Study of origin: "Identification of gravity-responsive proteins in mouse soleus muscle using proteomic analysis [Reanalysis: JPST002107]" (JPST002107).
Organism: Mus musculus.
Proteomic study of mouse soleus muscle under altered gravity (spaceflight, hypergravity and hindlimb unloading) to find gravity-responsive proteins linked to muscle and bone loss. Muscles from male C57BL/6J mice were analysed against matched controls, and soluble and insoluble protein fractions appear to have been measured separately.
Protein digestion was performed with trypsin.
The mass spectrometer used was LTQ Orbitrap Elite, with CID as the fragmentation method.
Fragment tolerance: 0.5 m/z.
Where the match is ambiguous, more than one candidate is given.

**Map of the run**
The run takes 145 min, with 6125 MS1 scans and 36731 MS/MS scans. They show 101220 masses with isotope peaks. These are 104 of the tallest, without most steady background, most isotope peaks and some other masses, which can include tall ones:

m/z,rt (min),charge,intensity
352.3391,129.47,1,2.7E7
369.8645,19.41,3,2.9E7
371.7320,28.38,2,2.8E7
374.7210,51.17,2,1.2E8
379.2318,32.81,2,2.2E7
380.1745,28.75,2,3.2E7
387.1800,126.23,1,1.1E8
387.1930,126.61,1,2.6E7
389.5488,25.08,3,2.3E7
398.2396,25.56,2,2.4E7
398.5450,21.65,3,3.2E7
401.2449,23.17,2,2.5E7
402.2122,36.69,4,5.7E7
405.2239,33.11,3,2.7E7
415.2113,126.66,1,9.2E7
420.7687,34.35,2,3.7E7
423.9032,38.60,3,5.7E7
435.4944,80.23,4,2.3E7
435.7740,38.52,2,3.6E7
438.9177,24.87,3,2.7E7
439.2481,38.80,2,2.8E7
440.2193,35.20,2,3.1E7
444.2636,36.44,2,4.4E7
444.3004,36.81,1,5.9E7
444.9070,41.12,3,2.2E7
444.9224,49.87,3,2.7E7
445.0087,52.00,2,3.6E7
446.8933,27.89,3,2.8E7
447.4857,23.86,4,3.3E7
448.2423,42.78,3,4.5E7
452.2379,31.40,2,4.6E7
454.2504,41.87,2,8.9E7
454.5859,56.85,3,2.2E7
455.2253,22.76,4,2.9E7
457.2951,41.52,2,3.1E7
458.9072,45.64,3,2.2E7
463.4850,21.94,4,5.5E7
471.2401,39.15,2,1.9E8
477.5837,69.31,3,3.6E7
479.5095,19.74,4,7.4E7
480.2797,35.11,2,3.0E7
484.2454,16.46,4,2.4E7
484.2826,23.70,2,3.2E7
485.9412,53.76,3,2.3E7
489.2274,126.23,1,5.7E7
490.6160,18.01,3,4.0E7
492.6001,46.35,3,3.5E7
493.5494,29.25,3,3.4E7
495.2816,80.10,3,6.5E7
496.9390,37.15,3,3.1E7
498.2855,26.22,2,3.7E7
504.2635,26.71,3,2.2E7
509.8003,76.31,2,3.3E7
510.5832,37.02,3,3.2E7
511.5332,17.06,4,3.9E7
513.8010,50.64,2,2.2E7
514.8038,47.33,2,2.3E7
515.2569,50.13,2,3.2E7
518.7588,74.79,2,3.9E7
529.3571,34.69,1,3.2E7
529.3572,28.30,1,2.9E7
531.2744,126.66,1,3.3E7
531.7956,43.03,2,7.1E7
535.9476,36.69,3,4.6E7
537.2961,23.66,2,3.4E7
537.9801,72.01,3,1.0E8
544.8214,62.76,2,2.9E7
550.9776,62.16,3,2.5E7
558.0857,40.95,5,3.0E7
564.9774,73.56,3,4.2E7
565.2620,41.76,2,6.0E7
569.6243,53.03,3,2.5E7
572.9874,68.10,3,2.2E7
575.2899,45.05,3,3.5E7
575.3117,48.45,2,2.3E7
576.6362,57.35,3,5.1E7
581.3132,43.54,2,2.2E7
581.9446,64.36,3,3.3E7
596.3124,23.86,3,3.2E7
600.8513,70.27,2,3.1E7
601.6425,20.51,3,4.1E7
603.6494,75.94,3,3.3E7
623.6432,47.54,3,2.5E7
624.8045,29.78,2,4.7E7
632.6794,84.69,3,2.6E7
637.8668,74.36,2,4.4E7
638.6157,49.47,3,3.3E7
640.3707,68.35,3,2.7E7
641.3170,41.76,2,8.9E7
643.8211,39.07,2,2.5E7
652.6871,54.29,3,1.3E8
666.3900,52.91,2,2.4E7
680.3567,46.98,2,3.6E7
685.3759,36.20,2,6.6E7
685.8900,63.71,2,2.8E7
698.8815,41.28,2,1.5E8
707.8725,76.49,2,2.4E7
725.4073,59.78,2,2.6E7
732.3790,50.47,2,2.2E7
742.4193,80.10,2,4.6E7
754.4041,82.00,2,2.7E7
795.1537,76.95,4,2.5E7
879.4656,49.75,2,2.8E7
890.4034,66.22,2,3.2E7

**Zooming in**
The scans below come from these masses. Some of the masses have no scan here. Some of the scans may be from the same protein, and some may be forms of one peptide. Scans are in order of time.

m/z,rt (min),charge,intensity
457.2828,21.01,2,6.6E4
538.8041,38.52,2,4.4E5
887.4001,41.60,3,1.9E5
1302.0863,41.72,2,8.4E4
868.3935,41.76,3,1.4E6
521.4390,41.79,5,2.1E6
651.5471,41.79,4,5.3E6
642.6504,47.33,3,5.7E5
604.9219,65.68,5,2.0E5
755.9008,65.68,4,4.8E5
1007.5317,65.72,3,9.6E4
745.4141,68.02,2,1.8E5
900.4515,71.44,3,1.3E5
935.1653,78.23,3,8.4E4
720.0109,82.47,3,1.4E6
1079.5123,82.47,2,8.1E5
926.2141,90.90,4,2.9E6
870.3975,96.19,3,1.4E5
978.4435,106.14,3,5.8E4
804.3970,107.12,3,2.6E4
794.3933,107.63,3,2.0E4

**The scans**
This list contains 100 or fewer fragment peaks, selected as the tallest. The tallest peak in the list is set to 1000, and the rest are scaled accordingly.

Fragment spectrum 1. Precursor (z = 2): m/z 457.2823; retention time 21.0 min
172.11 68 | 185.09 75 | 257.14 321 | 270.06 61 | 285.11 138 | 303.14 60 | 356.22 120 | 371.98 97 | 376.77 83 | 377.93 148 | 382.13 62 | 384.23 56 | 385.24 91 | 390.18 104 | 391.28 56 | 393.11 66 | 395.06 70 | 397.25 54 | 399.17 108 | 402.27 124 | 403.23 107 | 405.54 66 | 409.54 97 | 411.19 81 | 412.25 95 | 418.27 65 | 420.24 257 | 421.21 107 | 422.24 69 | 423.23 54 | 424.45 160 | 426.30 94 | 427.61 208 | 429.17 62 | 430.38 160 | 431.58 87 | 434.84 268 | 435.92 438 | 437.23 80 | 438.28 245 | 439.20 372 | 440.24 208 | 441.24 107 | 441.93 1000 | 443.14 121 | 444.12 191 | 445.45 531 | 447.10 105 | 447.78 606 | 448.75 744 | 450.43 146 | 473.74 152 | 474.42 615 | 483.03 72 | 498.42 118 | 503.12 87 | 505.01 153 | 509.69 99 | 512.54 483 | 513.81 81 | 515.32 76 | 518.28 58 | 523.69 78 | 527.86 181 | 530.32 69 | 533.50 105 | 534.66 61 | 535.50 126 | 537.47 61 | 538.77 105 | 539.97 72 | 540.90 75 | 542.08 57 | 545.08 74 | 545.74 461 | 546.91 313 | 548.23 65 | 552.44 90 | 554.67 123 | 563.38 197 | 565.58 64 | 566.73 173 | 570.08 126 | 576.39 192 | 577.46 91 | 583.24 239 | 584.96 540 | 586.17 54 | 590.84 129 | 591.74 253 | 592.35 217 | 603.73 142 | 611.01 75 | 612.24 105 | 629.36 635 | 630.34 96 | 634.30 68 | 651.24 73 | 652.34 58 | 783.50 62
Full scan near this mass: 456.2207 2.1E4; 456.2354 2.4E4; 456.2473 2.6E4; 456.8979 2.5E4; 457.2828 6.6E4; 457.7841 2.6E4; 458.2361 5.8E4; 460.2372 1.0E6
Ranked matches:
1. (+57.02)-NINIVRK (80%)
Explained peaks: 629.36: y5, 257.14: a2, 285.11: b2, 402.27: y3, 399.17: b3, 371.98: y6(2+), 630.34: y5 M+1, 515.32: y4, 172.11: b1, 382.13: b3-NH3, 303.14: y2

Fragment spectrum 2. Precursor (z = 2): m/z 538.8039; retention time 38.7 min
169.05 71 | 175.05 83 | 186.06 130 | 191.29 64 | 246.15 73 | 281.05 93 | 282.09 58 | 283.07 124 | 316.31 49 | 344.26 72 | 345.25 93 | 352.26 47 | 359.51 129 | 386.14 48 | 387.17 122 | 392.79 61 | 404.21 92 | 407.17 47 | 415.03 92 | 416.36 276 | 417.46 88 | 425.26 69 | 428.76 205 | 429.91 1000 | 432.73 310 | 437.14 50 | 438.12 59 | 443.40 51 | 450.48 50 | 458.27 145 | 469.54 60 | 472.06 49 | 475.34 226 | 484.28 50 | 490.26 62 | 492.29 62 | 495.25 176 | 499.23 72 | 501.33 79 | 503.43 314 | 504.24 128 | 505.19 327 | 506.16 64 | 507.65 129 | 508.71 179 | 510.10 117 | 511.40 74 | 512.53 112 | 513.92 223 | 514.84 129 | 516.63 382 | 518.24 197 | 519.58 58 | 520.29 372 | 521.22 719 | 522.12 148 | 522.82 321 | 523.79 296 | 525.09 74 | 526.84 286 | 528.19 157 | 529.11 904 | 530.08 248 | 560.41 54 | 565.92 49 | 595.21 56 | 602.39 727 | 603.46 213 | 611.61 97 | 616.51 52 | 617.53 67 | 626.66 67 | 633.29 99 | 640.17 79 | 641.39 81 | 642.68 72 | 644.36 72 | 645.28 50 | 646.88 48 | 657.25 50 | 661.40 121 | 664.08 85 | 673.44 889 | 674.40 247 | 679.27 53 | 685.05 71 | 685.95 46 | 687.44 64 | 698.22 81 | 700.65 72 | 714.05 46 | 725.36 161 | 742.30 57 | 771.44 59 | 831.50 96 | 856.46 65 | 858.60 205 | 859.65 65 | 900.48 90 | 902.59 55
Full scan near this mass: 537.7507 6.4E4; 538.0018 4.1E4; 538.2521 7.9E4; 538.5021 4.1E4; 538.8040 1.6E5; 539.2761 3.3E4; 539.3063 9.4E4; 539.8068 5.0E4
Ranked matches: no reliable match

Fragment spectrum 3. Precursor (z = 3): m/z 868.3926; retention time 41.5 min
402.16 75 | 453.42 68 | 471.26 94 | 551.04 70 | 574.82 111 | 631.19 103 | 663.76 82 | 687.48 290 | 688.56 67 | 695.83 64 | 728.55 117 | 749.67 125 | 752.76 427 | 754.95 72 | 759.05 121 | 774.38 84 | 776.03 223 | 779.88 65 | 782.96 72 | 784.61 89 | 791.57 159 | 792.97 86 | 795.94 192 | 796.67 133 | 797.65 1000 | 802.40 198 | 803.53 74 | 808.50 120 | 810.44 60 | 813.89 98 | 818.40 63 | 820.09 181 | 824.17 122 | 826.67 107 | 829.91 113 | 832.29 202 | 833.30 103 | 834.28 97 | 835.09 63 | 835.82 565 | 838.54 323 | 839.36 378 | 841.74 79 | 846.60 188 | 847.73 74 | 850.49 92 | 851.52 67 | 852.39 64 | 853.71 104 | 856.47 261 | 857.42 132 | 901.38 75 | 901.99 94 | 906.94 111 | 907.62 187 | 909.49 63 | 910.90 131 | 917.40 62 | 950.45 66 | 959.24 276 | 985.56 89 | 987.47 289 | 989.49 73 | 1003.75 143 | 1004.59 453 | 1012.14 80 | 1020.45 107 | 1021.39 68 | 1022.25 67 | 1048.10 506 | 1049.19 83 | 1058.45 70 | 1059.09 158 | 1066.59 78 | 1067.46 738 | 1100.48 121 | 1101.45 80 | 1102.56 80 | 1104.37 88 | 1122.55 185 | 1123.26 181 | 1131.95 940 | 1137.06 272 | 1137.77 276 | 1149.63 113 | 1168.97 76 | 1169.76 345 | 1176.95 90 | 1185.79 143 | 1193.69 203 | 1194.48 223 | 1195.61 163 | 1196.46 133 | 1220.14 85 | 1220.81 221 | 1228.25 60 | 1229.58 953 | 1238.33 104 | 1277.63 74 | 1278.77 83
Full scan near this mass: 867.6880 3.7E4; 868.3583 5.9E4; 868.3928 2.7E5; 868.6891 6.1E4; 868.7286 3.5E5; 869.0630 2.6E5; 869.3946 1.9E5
Ranked matches:
1. VNKEC(+57.02)C(+57.02)HGDLLEC(+57.02)ADDRAELAK (99%)
Explained peaks: 797.65: y20(3+), 1131.95: y19(2+), 752.76: y13(2+), 838.54: y15(2+), 687.48: y6, 959.24: b16(2+), 1137.06: b19(2+), 1193.69: b20(2+), 802.40: y7, 1100.48: b9, 808.50: b13(2+), 728.55: b12(2+), 906.94: y16(2+), 631.19: b5, 471.26: b4, 985.56: b8, 663.76: b11(2+), 1101.45: b9 M+1, 901.38: b15(2+), 1277.63: y11, 803.53: y7 M+1, 688.56: y6 M+1, 695.83: y12(2+), 917.40: y8

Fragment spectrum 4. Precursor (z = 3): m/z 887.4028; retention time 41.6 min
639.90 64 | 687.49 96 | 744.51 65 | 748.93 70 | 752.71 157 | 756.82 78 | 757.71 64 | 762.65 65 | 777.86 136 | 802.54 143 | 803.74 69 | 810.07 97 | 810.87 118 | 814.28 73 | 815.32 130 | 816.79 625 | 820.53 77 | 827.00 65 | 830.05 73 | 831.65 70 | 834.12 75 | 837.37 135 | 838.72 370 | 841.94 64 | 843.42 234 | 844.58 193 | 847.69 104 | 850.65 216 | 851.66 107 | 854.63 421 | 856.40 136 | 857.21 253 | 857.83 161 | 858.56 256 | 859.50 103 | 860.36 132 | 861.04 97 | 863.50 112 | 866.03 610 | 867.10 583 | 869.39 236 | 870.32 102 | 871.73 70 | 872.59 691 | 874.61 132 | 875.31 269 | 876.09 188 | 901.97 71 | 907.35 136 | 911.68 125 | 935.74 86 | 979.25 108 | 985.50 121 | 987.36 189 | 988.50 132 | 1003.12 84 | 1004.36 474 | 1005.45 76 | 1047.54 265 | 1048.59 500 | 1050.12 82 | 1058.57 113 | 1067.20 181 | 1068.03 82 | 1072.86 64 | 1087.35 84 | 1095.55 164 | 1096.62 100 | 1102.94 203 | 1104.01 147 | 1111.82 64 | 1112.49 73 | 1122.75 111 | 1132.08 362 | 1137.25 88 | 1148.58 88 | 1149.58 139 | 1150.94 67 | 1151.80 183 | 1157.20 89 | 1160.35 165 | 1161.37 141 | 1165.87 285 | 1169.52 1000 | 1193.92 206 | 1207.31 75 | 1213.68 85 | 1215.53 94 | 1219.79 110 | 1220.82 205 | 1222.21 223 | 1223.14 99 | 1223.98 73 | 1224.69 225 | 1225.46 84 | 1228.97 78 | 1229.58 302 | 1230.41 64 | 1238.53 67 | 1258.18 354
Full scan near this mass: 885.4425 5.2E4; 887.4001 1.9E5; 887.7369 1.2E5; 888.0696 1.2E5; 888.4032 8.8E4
Ranked matches:
1. VNKEC(+57.02)C(+57.02)H(+57.02)GDLLEC(+57.02)ADDRAELAK (35%)
2. VNKE(+57.02)C(+57.02)C(+57.02)HGDLLEC(+57.02)ADDRAELAK (10%)
3. VNKEC(+57.02)C(+57.02)HGD(+57.02)LLEC(+57.02)ADDRAELAK (10%)
4. (+57.02)-VNKEC(+57.02)C(+57.02)HGDLLEC(+57.02)ADDRAELAK (10%)
Too few site-determining ions to place the modification firmly.
Explained peaks (first sequence): 872.59: b14(2+), 816.79: y20(3+), 854.63: y21(3+), 838.72: y15(2+) or b21(3+), 1222.21: b20(2+), 987.36: b16(2+), 1095.55: y18(2+), 752.71: y13(2+), 802.54: y7, 985.50: b7, 810.07: y14(2+), 687.49: y6, 1148.58: y10, 935.74: y16(2+), 756.82: b12(2+)

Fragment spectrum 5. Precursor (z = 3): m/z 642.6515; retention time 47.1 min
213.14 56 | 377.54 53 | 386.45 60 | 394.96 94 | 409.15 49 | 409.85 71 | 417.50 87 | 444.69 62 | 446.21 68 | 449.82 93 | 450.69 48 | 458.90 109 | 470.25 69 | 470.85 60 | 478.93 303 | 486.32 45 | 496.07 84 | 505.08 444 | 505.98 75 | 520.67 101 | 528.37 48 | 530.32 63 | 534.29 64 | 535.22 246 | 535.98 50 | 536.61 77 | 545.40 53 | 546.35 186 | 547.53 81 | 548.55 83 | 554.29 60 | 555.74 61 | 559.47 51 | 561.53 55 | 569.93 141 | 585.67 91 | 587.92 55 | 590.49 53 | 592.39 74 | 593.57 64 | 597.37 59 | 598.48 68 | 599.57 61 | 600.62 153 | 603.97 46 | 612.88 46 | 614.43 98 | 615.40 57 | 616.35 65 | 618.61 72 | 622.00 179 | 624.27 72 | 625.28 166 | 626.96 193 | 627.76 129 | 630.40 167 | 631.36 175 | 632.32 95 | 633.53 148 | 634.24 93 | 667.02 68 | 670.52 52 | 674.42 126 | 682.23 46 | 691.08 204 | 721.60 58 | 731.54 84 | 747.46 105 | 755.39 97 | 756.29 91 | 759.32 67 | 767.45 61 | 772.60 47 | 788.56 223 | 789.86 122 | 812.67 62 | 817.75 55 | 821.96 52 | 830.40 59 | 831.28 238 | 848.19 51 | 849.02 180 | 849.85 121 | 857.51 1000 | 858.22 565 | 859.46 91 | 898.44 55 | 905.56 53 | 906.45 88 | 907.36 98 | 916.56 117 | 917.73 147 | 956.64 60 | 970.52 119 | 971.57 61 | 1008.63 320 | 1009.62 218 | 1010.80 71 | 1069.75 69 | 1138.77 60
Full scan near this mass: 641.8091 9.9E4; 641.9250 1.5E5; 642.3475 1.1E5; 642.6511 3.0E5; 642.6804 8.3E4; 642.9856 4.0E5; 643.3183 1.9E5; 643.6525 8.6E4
Ranked matches:
1. IVYGH(+57.02)LDDPANQEIER (45%)
2. IVYGHLD(+57.02)DPANQEIER (20%)
3. IVYGHLDD(+57.02)PANQEIER (10%)
Too few site-determining ions to place the modification firmly.
Explained peaks (first sequence): 857.51: y14(2+), 478.93: y8(2+), 788.56: y6, 691.08: b12(2+), 626.96: b11(2+), 546.35: y4, 569.93: b10(2+), 674.42: y5, 970.52: b8, 747.46: y12(2+), 907.36: y15(2+), 755.39: b13(2+), 394.96: y6(2+), 417.50: y3, 547.53: y4 M+1, 534.29: b9(2+), 971.57: b8 M+1, 1138.77: b10, 956.64: y8, 213.14: b2

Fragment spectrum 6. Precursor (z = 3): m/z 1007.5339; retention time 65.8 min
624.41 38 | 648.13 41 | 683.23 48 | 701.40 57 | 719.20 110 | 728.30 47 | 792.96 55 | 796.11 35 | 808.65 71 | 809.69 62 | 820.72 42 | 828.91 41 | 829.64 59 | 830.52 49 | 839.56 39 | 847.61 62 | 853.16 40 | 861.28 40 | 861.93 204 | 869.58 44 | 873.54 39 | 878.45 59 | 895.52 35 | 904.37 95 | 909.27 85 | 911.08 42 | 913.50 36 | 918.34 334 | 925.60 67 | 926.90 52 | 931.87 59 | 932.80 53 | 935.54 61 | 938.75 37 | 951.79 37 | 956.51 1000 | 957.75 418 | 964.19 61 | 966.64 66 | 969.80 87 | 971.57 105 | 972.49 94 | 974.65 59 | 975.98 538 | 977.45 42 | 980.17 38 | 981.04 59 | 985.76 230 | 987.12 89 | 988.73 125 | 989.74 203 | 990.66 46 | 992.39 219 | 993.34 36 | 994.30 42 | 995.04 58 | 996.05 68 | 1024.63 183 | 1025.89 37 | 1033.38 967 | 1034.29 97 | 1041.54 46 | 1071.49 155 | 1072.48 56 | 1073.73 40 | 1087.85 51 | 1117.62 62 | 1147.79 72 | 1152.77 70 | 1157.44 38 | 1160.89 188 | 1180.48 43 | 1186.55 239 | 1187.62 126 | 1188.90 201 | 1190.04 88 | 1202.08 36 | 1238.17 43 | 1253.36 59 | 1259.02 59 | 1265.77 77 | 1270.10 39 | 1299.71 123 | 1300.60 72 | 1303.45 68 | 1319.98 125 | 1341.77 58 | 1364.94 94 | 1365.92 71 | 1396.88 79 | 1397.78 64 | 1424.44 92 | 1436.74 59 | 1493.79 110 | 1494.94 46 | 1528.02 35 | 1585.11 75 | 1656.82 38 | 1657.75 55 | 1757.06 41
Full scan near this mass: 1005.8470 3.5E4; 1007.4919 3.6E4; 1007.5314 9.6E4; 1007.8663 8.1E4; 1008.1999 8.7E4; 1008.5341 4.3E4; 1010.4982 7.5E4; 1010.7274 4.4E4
Ranked matches:
1. LNRPLTLSEKIVYGHLDDPANQEIER (99%)
Explained peaks: 956.51: y8, 1033.38: b18(2+), 975.98: b17(2+), 918.34: b16(2+), 1186.55: y10, 861.93: b15(2+), 1024.63: b9, 1071.49: y9, 1187.62: y10 M+1, 1299.71: y11, 1493.79: y13, 719.20: y12(2+), 1364.94: b12, 909.27: b16-H2O(2+), 1265.77: b11, 1300.60: y11 M+1, 808.65: b7, 1365.92: b12 M+1, 1152.77: b10, 1436.74: y12, 1072.48: y9 M+1, 1494.94: y13 M+1, 828.91: y14(2+), 1656.82: y14, 895.52: b8, 1528.02: b13

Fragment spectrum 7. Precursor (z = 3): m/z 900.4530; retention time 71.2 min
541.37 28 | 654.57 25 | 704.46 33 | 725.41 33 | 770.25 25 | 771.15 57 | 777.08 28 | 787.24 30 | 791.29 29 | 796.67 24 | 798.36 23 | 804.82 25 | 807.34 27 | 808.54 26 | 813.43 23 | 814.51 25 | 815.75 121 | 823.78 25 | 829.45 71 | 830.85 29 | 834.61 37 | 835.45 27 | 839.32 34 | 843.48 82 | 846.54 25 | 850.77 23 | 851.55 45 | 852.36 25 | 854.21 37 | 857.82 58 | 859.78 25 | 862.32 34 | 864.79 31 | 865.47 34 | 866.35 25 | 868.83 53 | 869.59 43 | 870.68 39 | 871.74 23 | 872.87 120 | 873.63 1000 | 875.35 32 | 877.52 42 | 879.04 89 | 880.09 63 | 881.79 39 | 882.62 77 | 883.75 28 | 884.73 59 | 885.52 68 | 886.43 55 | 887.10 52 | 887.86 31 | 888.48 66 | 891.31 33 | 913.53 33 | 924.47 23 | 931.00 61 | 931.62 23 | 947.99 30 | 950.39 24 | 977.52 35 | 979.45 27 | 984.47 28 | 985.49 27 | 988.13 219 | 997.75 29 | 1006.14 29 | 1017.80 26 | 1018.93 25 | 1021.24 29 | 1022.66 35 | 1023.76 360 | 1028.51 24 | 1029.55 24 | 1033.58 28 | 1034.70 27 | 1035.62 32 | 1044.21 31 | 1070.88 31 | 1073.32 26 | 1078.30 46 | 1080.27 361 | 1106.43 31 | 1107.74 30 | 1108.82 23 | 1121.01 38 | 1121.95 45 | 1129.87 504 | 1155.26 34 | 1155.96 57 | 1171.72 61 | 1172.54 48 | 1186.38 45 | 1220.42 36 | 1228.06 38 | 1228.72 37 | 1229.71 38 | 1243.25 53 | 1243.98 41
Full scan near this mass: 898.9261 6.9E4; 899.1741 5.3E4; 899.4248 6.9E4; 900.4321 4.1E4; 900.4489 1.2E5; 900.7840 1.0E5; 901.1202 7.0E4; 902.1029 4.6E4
Ranked matches:
1. DVGGIVLANAC(+57.02)GPC(+57.02)IGQWDRK(+57.02)DIK (20%)
2. DVGGIVLANAC(+57.02)GPC(+57.02)IGQWD(+57.02)RKDIK (10%)
3. DVGGIVLANAC(+57.02)GPC(+57.02)IGQWDRKD(+57.02)IK (10%)
Too few site-determining ions to place the modification firmly.
Explained peaks (first sequence): 1129.87: y19(2+), 1080.27: y18(2+), 1023.76: y17(2+), 988.13: y16(2+), 815.75: y13(2+), 725.41: b8, 541.37: b6

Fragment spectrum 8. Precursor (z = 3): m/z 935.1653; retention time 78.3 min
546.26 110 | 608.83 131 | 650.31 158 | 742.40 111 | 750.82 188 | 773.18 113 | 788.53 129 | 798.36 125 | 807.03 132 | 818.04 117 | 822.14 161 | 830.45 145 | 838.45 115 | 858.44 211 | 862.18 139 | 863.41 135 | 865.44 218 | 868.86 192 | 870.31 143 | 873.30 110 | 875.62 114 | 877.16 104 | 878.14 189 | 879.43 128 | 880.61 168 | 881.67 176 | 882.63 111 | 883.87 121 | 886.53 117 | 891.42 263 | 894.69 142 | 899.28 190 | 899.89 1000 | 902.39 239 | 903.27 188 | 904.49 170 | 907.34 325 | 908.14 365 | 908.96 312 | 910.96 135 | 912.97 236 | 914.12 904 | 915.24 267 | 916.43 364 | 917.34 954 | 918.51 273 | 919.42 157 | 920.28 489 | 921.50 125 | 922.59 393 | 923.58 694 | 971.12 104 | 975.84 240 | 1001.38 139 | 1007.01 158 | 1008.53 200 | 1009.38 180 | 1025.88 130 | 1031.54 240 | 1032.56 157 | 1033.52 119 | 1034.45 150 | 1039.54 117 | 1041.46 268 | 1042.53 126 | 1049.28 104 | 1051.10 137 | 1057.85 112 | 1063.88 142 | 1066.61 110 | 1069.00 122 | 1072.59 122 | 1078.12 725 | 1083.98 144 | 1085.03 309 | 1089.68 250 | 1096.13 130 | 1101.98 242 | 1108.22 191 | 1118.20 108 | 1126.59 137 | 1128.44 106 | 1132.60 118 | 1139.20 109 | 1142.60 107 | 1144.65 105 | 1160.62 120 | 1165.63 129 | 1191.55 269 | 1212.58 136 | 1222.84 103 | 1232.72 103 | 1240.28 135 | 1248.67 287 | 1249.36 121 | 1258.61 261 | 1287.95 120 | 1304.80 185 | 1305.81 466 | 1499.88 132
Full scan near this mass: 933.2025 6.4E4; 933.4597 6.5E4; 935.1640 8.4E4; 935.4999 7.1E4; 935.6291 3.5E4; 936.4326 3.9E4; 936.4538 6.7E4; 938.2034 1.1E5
Ranked matches:
1. GHLDNISNNLLIGAINIENGK(+57.02)ANSVR (70%)
Explained peaks: 920.28: y17(2+), 916.43: y25(3+), 1248.67: y23(2+), 1191.55: b11, 1258.61: y11, 1031.54: y9, 902.39: y8, 1008.53: b19(2+), 650.31: b6, 1032.56: y9 M+1, 830.45: b16(2+), 1126.59: y10-H2O, 807.03: y15(2+), 546.26: y5, 1144.65: y10

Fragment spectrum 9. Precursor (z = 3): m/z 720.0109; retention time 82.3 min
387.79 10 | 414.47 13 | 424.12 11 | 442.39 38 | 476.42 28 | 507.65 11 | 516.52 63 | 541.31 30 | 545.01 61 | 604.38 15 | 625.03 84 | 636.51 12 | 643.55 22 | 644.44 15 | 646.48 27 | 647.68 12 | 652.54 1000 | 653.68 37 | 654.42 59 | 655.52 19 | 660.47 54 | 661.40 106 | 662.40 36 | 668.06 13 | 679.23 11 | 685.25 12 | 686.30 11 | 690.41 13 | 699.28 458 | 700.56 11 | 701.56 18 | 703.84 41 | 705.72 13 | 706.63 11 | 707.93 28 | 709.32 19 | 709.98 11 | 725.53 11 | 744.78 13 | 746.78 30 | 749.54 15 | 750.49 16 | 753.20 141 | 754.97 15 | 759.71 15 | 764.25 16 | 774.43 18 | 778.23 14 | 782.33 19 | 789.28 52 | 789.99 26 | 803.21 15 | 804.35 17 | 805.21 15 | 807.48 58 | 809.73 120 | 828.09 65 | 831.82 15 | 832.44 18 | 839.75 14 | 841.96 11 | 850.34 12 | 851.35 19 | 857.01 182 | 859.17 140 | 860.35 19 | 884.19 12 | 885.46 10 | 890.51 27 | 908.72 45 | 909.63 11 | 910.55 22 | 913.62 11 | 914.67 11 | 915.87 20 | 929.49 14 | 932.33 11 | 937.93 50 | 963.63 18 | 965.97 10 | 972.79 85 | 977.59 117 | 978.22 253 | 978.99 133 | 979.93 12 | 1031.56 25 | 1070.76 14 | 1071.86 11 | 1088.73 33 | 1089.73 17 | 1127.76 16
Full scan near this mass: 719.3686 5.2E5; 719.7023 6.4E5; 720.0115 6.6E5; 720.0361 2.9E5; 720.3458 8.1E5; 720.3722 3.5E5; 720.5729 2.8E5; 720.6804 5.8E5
Ranked matches:
1. DVGGIVLANAC(+57.02)GPC(+57.02)IGQWDR (99%)
Explained peaks: 753.20: y13(2+), 859.17: y15(2+), 809.73: y14(2+), 661.40: y5, 972.79: y18(2+), 625.03: y10(2+), 516.52: y8(2+), 545.01: y9(2+), 654.42: b7, 660.47: y11(2+), 442.39: b5, 662.40: y5 M+1, 1088.73: y9, 541.31: b6, 476.42: y3, 1031.56: y8, 910.55: b10, 655.52: b7 M+1, 1089.73: y9 M+1

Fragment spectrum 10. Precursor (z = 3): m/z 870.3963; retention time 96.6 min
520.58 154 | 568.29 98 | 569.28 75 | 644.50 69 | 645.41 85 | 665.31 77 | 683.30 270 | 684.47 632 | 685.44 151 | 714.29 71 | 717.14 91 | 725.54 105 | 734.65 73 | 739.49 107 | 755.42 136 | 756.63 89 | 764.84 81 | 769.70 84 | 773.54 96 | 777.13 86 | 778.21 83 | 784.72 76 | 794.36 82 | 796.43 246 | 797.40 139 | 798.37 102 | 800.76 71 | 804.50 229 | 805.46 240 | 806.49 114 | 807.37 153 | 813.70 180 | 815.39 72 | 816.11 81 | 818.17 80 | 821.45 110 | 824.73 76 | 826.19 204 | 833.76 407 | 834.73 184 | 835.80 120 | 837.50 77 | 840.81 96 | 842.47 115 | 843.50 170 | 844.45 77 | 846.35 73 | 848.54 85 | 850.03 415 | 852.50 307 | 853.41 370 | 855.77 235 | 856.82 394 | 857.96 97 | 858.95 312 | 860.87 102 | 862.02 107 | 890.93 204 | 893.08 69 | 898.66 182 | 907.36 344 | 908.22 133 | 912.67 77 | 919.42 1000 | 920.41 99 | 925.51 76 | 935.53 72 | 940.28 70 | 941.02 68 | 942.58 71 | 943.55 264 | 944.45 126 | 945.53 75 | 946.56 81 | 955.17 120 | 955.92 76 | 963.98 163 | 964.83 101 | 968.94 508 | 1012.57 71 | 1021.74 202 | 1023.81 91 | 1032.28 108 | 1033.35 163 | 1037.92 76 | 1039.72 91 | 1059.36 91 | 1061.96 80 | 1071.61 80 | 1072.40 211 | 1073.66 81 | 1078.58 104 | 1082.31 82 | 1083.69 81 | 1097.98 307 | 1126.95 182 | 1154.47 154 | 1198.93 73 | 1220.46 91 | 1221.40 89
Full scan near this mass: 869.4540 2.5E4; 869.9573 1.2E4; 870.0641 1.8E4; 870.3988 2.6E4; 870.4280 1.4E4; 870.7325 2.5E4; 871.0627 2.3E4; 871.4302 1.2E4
Ranked matches:
1. ATAEQLKTVM(+15.99)DDFAQ(+0.98)FLDTC(+57.02)C(+57.02)K (20%)
2. ATAEQLKTVM(+15.99)DDFAQFLDTC(+57.02)C(+57.02)K at M+1 (15%)
Explained peaks (first sequence): 833.76: b15(2+), 907.36: b16(2+), 683.30: y5, 943.55: y7, 796.43: y6, 1072.40: y8 or b19(2+), 1021.74: b18(2+), 843.50: b8, 963.98: b17(2+), 797.40: y6 M+1, 944.45: y7 M+1, 568.29: y4, 769.70: b14(2+), 1071.61: b10-H2O, 844.45: b8 M+1, 665.31: y5-H2O, 942.58: b9

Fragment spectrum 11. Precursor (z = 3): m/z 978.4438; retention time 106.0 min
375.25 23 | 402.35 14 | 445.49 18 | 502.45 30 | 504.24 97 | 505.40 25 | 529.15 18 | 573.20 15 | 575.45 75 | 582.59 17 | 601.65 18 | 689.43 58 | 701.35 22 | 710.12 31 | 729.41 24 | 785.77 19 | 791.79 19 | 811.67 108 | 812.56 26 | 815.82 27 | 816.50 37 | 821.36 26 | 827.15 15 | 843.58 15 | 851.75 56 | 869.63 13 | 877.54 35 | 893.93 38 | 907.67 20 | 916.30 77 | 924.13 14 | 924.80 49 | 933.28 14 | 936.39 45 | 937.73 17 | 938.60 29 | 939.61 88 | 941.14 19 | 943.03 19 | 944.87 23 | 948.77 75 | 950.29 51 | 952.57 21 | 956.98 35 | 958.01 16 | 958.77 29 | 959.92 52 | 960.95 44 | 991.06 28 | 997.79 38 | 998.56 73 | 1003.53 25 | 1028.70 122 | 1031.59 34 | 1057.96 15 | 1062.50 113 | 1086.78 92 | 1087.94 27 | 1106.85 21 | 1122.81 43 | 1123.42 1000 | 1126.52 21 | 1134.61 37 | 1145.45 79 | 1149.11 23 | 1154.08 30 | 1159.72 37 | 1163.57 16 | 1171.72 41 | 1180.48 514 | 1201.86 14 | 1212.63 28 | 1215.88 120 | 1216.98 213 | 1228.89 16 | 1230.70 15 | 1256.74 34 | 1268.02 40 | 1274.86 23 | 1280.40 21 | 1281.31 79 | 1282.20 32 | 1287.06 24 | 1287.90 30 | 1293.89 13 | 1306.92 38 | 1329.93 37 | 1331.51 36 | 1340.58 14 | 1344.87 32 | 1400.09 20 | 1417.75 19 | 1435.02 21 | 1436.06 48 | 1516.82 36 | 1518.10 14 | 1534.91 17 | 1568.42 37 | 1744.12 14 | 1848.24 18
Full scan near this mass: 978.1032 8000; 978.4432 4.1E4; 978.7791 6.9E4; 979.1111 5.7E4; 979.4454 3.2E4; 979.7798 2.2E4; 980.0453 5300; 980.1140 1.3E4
Ranked matches: not identified

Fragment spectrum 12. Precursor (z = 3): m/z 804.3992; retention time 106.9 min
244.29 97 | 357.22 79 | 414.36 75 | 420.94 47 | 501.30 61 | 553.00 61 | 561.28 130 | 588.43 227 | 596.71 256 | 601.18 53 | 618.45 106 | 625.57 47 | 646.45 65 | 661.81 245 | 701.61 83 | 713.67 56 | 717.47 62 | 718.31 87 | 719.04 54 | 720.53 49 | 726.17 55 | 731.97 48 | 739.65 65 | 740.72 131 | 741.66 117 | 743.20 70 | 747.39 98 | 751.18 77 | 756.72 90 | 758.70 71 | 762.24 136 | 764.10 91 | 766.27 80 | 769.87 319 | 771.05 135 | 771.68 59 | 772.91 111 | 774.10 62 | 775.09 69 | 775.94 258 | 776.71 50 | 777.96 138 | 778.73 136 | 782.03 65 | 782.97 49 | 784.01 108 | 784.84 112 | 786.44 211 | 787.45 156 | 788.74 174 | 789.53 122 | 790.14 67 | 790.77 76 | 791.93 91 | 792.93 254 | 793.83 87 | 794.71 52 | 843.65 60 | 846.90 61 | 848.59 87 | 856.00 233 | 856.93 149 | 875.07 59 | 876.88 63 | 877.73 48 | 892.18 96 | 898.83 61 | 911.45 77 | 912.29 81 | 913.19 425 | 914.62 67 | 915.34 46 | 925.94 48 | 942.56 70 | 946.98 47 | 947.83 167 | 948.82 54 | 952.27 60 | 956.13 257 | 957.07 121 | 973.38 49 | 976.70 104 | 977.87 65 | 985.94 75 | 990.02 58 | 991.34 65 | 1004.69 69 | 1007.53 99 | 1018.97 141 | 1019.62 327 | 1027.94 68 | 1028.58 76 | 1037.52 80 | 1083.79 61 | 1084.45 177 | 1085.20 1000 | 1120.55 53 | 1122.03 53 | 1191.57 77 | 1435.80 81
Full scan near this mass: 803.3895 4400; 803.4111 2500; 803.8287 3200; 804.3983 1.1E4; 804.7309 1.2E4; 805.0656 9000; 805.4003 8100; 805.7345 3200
Ranked matches:
1. VAM(+15.99)QDATAQM(+57.02)AMLQFISSGLPK (15%)
2. (+57.02)-VAM(+15.99)QDATAQMAMLQFISSGLPK (10%)
Too few site-determining ions to place the modification firmly.
Explained peaks (first sequence): 956.13: b17(2+), 596.71: b11(2+), 661.81: b12(2+), 856.00: b15(2+), 588.43: y6, 786.44: b8-H2O, 1084.45: b20(2+), 1018.97: b19-H2O(2+), 740.72: y13(2+), 561.28: b5, 976.70: y9, 244.29: y2, 848.59: y8, 718.31: b13(2+), 701.61: y7, 1435.80: b13, 912.29: b16(2+), 357.22: y3, 1191.57: b11, 414.36: y4, 1027.94: b19(2+), 646.45: y12(2+), 977.87: y9 M+1, 501.30: y5, 1120.55: b10, 925.94: y17(2+), 915.34: b9-NH3

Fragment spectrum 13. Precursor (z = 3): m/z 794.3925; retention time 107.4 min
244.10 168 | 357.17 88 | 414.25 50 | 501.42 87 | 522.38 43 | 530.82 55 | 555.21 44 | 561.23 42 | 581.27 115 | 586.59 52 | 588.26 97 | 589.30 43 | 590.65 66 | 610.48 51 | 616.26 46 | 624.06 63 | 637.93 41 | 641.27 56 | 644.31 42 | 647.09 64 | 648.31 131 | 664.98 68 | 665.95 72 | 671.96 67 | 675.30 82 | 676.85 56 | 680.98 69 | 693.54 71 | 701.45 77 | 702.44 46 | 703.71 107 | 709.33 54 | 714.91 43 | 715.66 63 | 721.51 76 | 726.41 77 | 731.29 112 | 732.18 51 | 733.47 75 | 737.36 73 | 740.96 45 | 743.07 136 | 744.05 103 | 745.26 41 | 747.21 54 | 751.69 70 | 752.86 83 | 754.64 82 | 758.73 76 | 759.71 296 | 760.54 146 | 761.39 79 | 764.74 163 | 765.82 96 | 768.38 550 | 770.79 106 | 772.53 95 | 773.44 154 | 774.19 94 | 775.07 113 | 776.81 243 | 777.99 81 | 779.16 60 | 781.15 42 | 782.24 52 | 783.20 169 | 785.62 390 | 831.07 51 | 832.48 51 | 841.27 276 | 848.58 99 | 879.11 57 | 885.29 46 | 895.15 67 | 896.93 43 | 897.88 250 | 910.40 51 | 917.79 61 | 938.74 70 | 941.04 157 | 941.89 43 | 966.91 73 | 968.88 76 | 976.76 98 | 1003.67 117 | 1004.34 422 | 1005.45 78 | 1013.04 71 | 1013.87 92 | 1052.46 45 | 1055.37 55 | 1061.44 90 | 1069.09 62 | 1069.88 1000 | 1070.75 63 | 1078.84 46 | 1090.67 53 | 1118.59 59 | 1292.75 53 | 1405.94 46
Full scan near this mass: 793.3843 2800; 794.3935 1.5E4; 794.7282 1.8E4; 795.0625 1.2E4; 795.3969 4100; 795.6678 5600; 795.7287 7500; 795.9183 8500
Ranked matches:
1. (+43.01)-VAMQDATAQMAMLQFISSGLPK (25%)
Explained peaks: 1069.88: b20(2+), 1004.34: b19-H2O(2+), 841.27: b15(2+), 897.88: y17(2+) or b16(2+), 244.10: y2, 941.04: b17(2+), 581.27: b11(2+), 703.71: b13(2+) or y13-NH3(2+), 848.58: y8, 976.76: y9, 588.26: b5 or y6, 357.17: y3, 501.42: y5, 701.45: y7, 1090.67: b10, 1292.75: b12, 414.25: y4

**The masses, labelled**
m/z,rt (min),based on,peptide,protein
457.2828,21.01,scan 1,(+57.02)-NINIVRK (uncertain),"Aco2, if the peptide is right"
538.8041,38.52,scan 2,not assigned,-
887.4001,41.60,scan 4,VNKEC(+57.02)C(+57.02)H(+57.02)GDLLEC(+57.02)ADDRAELAK (only a guess),"Alb, if the peptide is right"
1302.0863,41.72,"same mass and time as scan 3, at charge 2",VNKEC(+57.02)C(+57.02)HGDLLEC(+57.02)ADDRAELAK,Alb
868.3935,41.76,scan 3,VNKEC(+57.02)C(+57.02)HGDLLEC(+57.02)ADDRAELAK,Alb
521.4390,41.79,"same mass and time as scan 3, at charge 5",VNKEC(+57.02)C(+57.02)HGDLLEC(+57.02)ADDRAELAK,Alb
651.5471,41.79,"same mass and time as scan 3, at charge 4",VNKEC(+57.02)C(+57.02)HGDLLEC(+57.02)ADDRAELAK,Alb
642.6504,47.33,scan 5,IVYGH(+57.02)LDDPANQEIER (only a guess),"Aco2, if the peptide is right"
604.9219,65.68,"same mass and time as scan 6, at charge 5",LNRPLTLSEKIVYGHLDDPANQEIER,Aco2
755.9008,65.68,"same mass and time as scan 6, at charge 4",LNRPLTLSEKIVYGHLDDPANQEIER,Aco2
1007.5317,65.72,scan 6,LNRPLTLSEKIVYGHLDDPANQEIER,Aco2
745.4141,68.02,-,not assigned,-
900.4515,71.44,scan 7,DVGGIVLANAC(+57.02)GPC(+57.02)IGQWDRK(+57.02)DIK (only a guess),"Aco2, if the peptide is right"
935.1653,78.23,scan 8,GHLDNISNNLLIGAINIENGK(+57.02)ANSVR (uncertain),"Aco2, if the peptide is right"
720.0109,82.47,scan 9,DVGGIVLANAC(+57.02)GPC(+57.02)IGQWDR,Aco2
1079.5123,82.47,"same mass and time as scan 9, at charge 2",DVGGIVLANAC(+57.02)GPC(+57.02)IGQWDR,Aco2
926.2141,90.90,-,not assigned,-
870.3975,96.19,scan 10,ATAEQLKTVM(+15.99)DDFAQ(+0.98)FLDTC(+57.02)C(+57.02)K (only a guess),"Alb, if the peptide is right"
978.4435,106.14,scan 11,not assigned,-
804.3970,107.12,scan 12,VAM(+15.99)QDATAQM(+57.02)AMLQFISSGLPK (only a guess),"Aco2, if the peptide is right"
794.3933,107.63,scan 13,(+43.01)-VAMQDATAQMAMLQFISSGLPK (only a guess),"Aco2, if the peptide is right"

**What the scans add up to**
- Scans 6 and 9: 2 peptides of Aconitate hydratase, mitochondrial (Aco2, Q99KI0). These scans cover residues 59-84 and 438-457 of its 780 residues. Scans 1, 5, 7, 8, 12 and 13 may belong here too.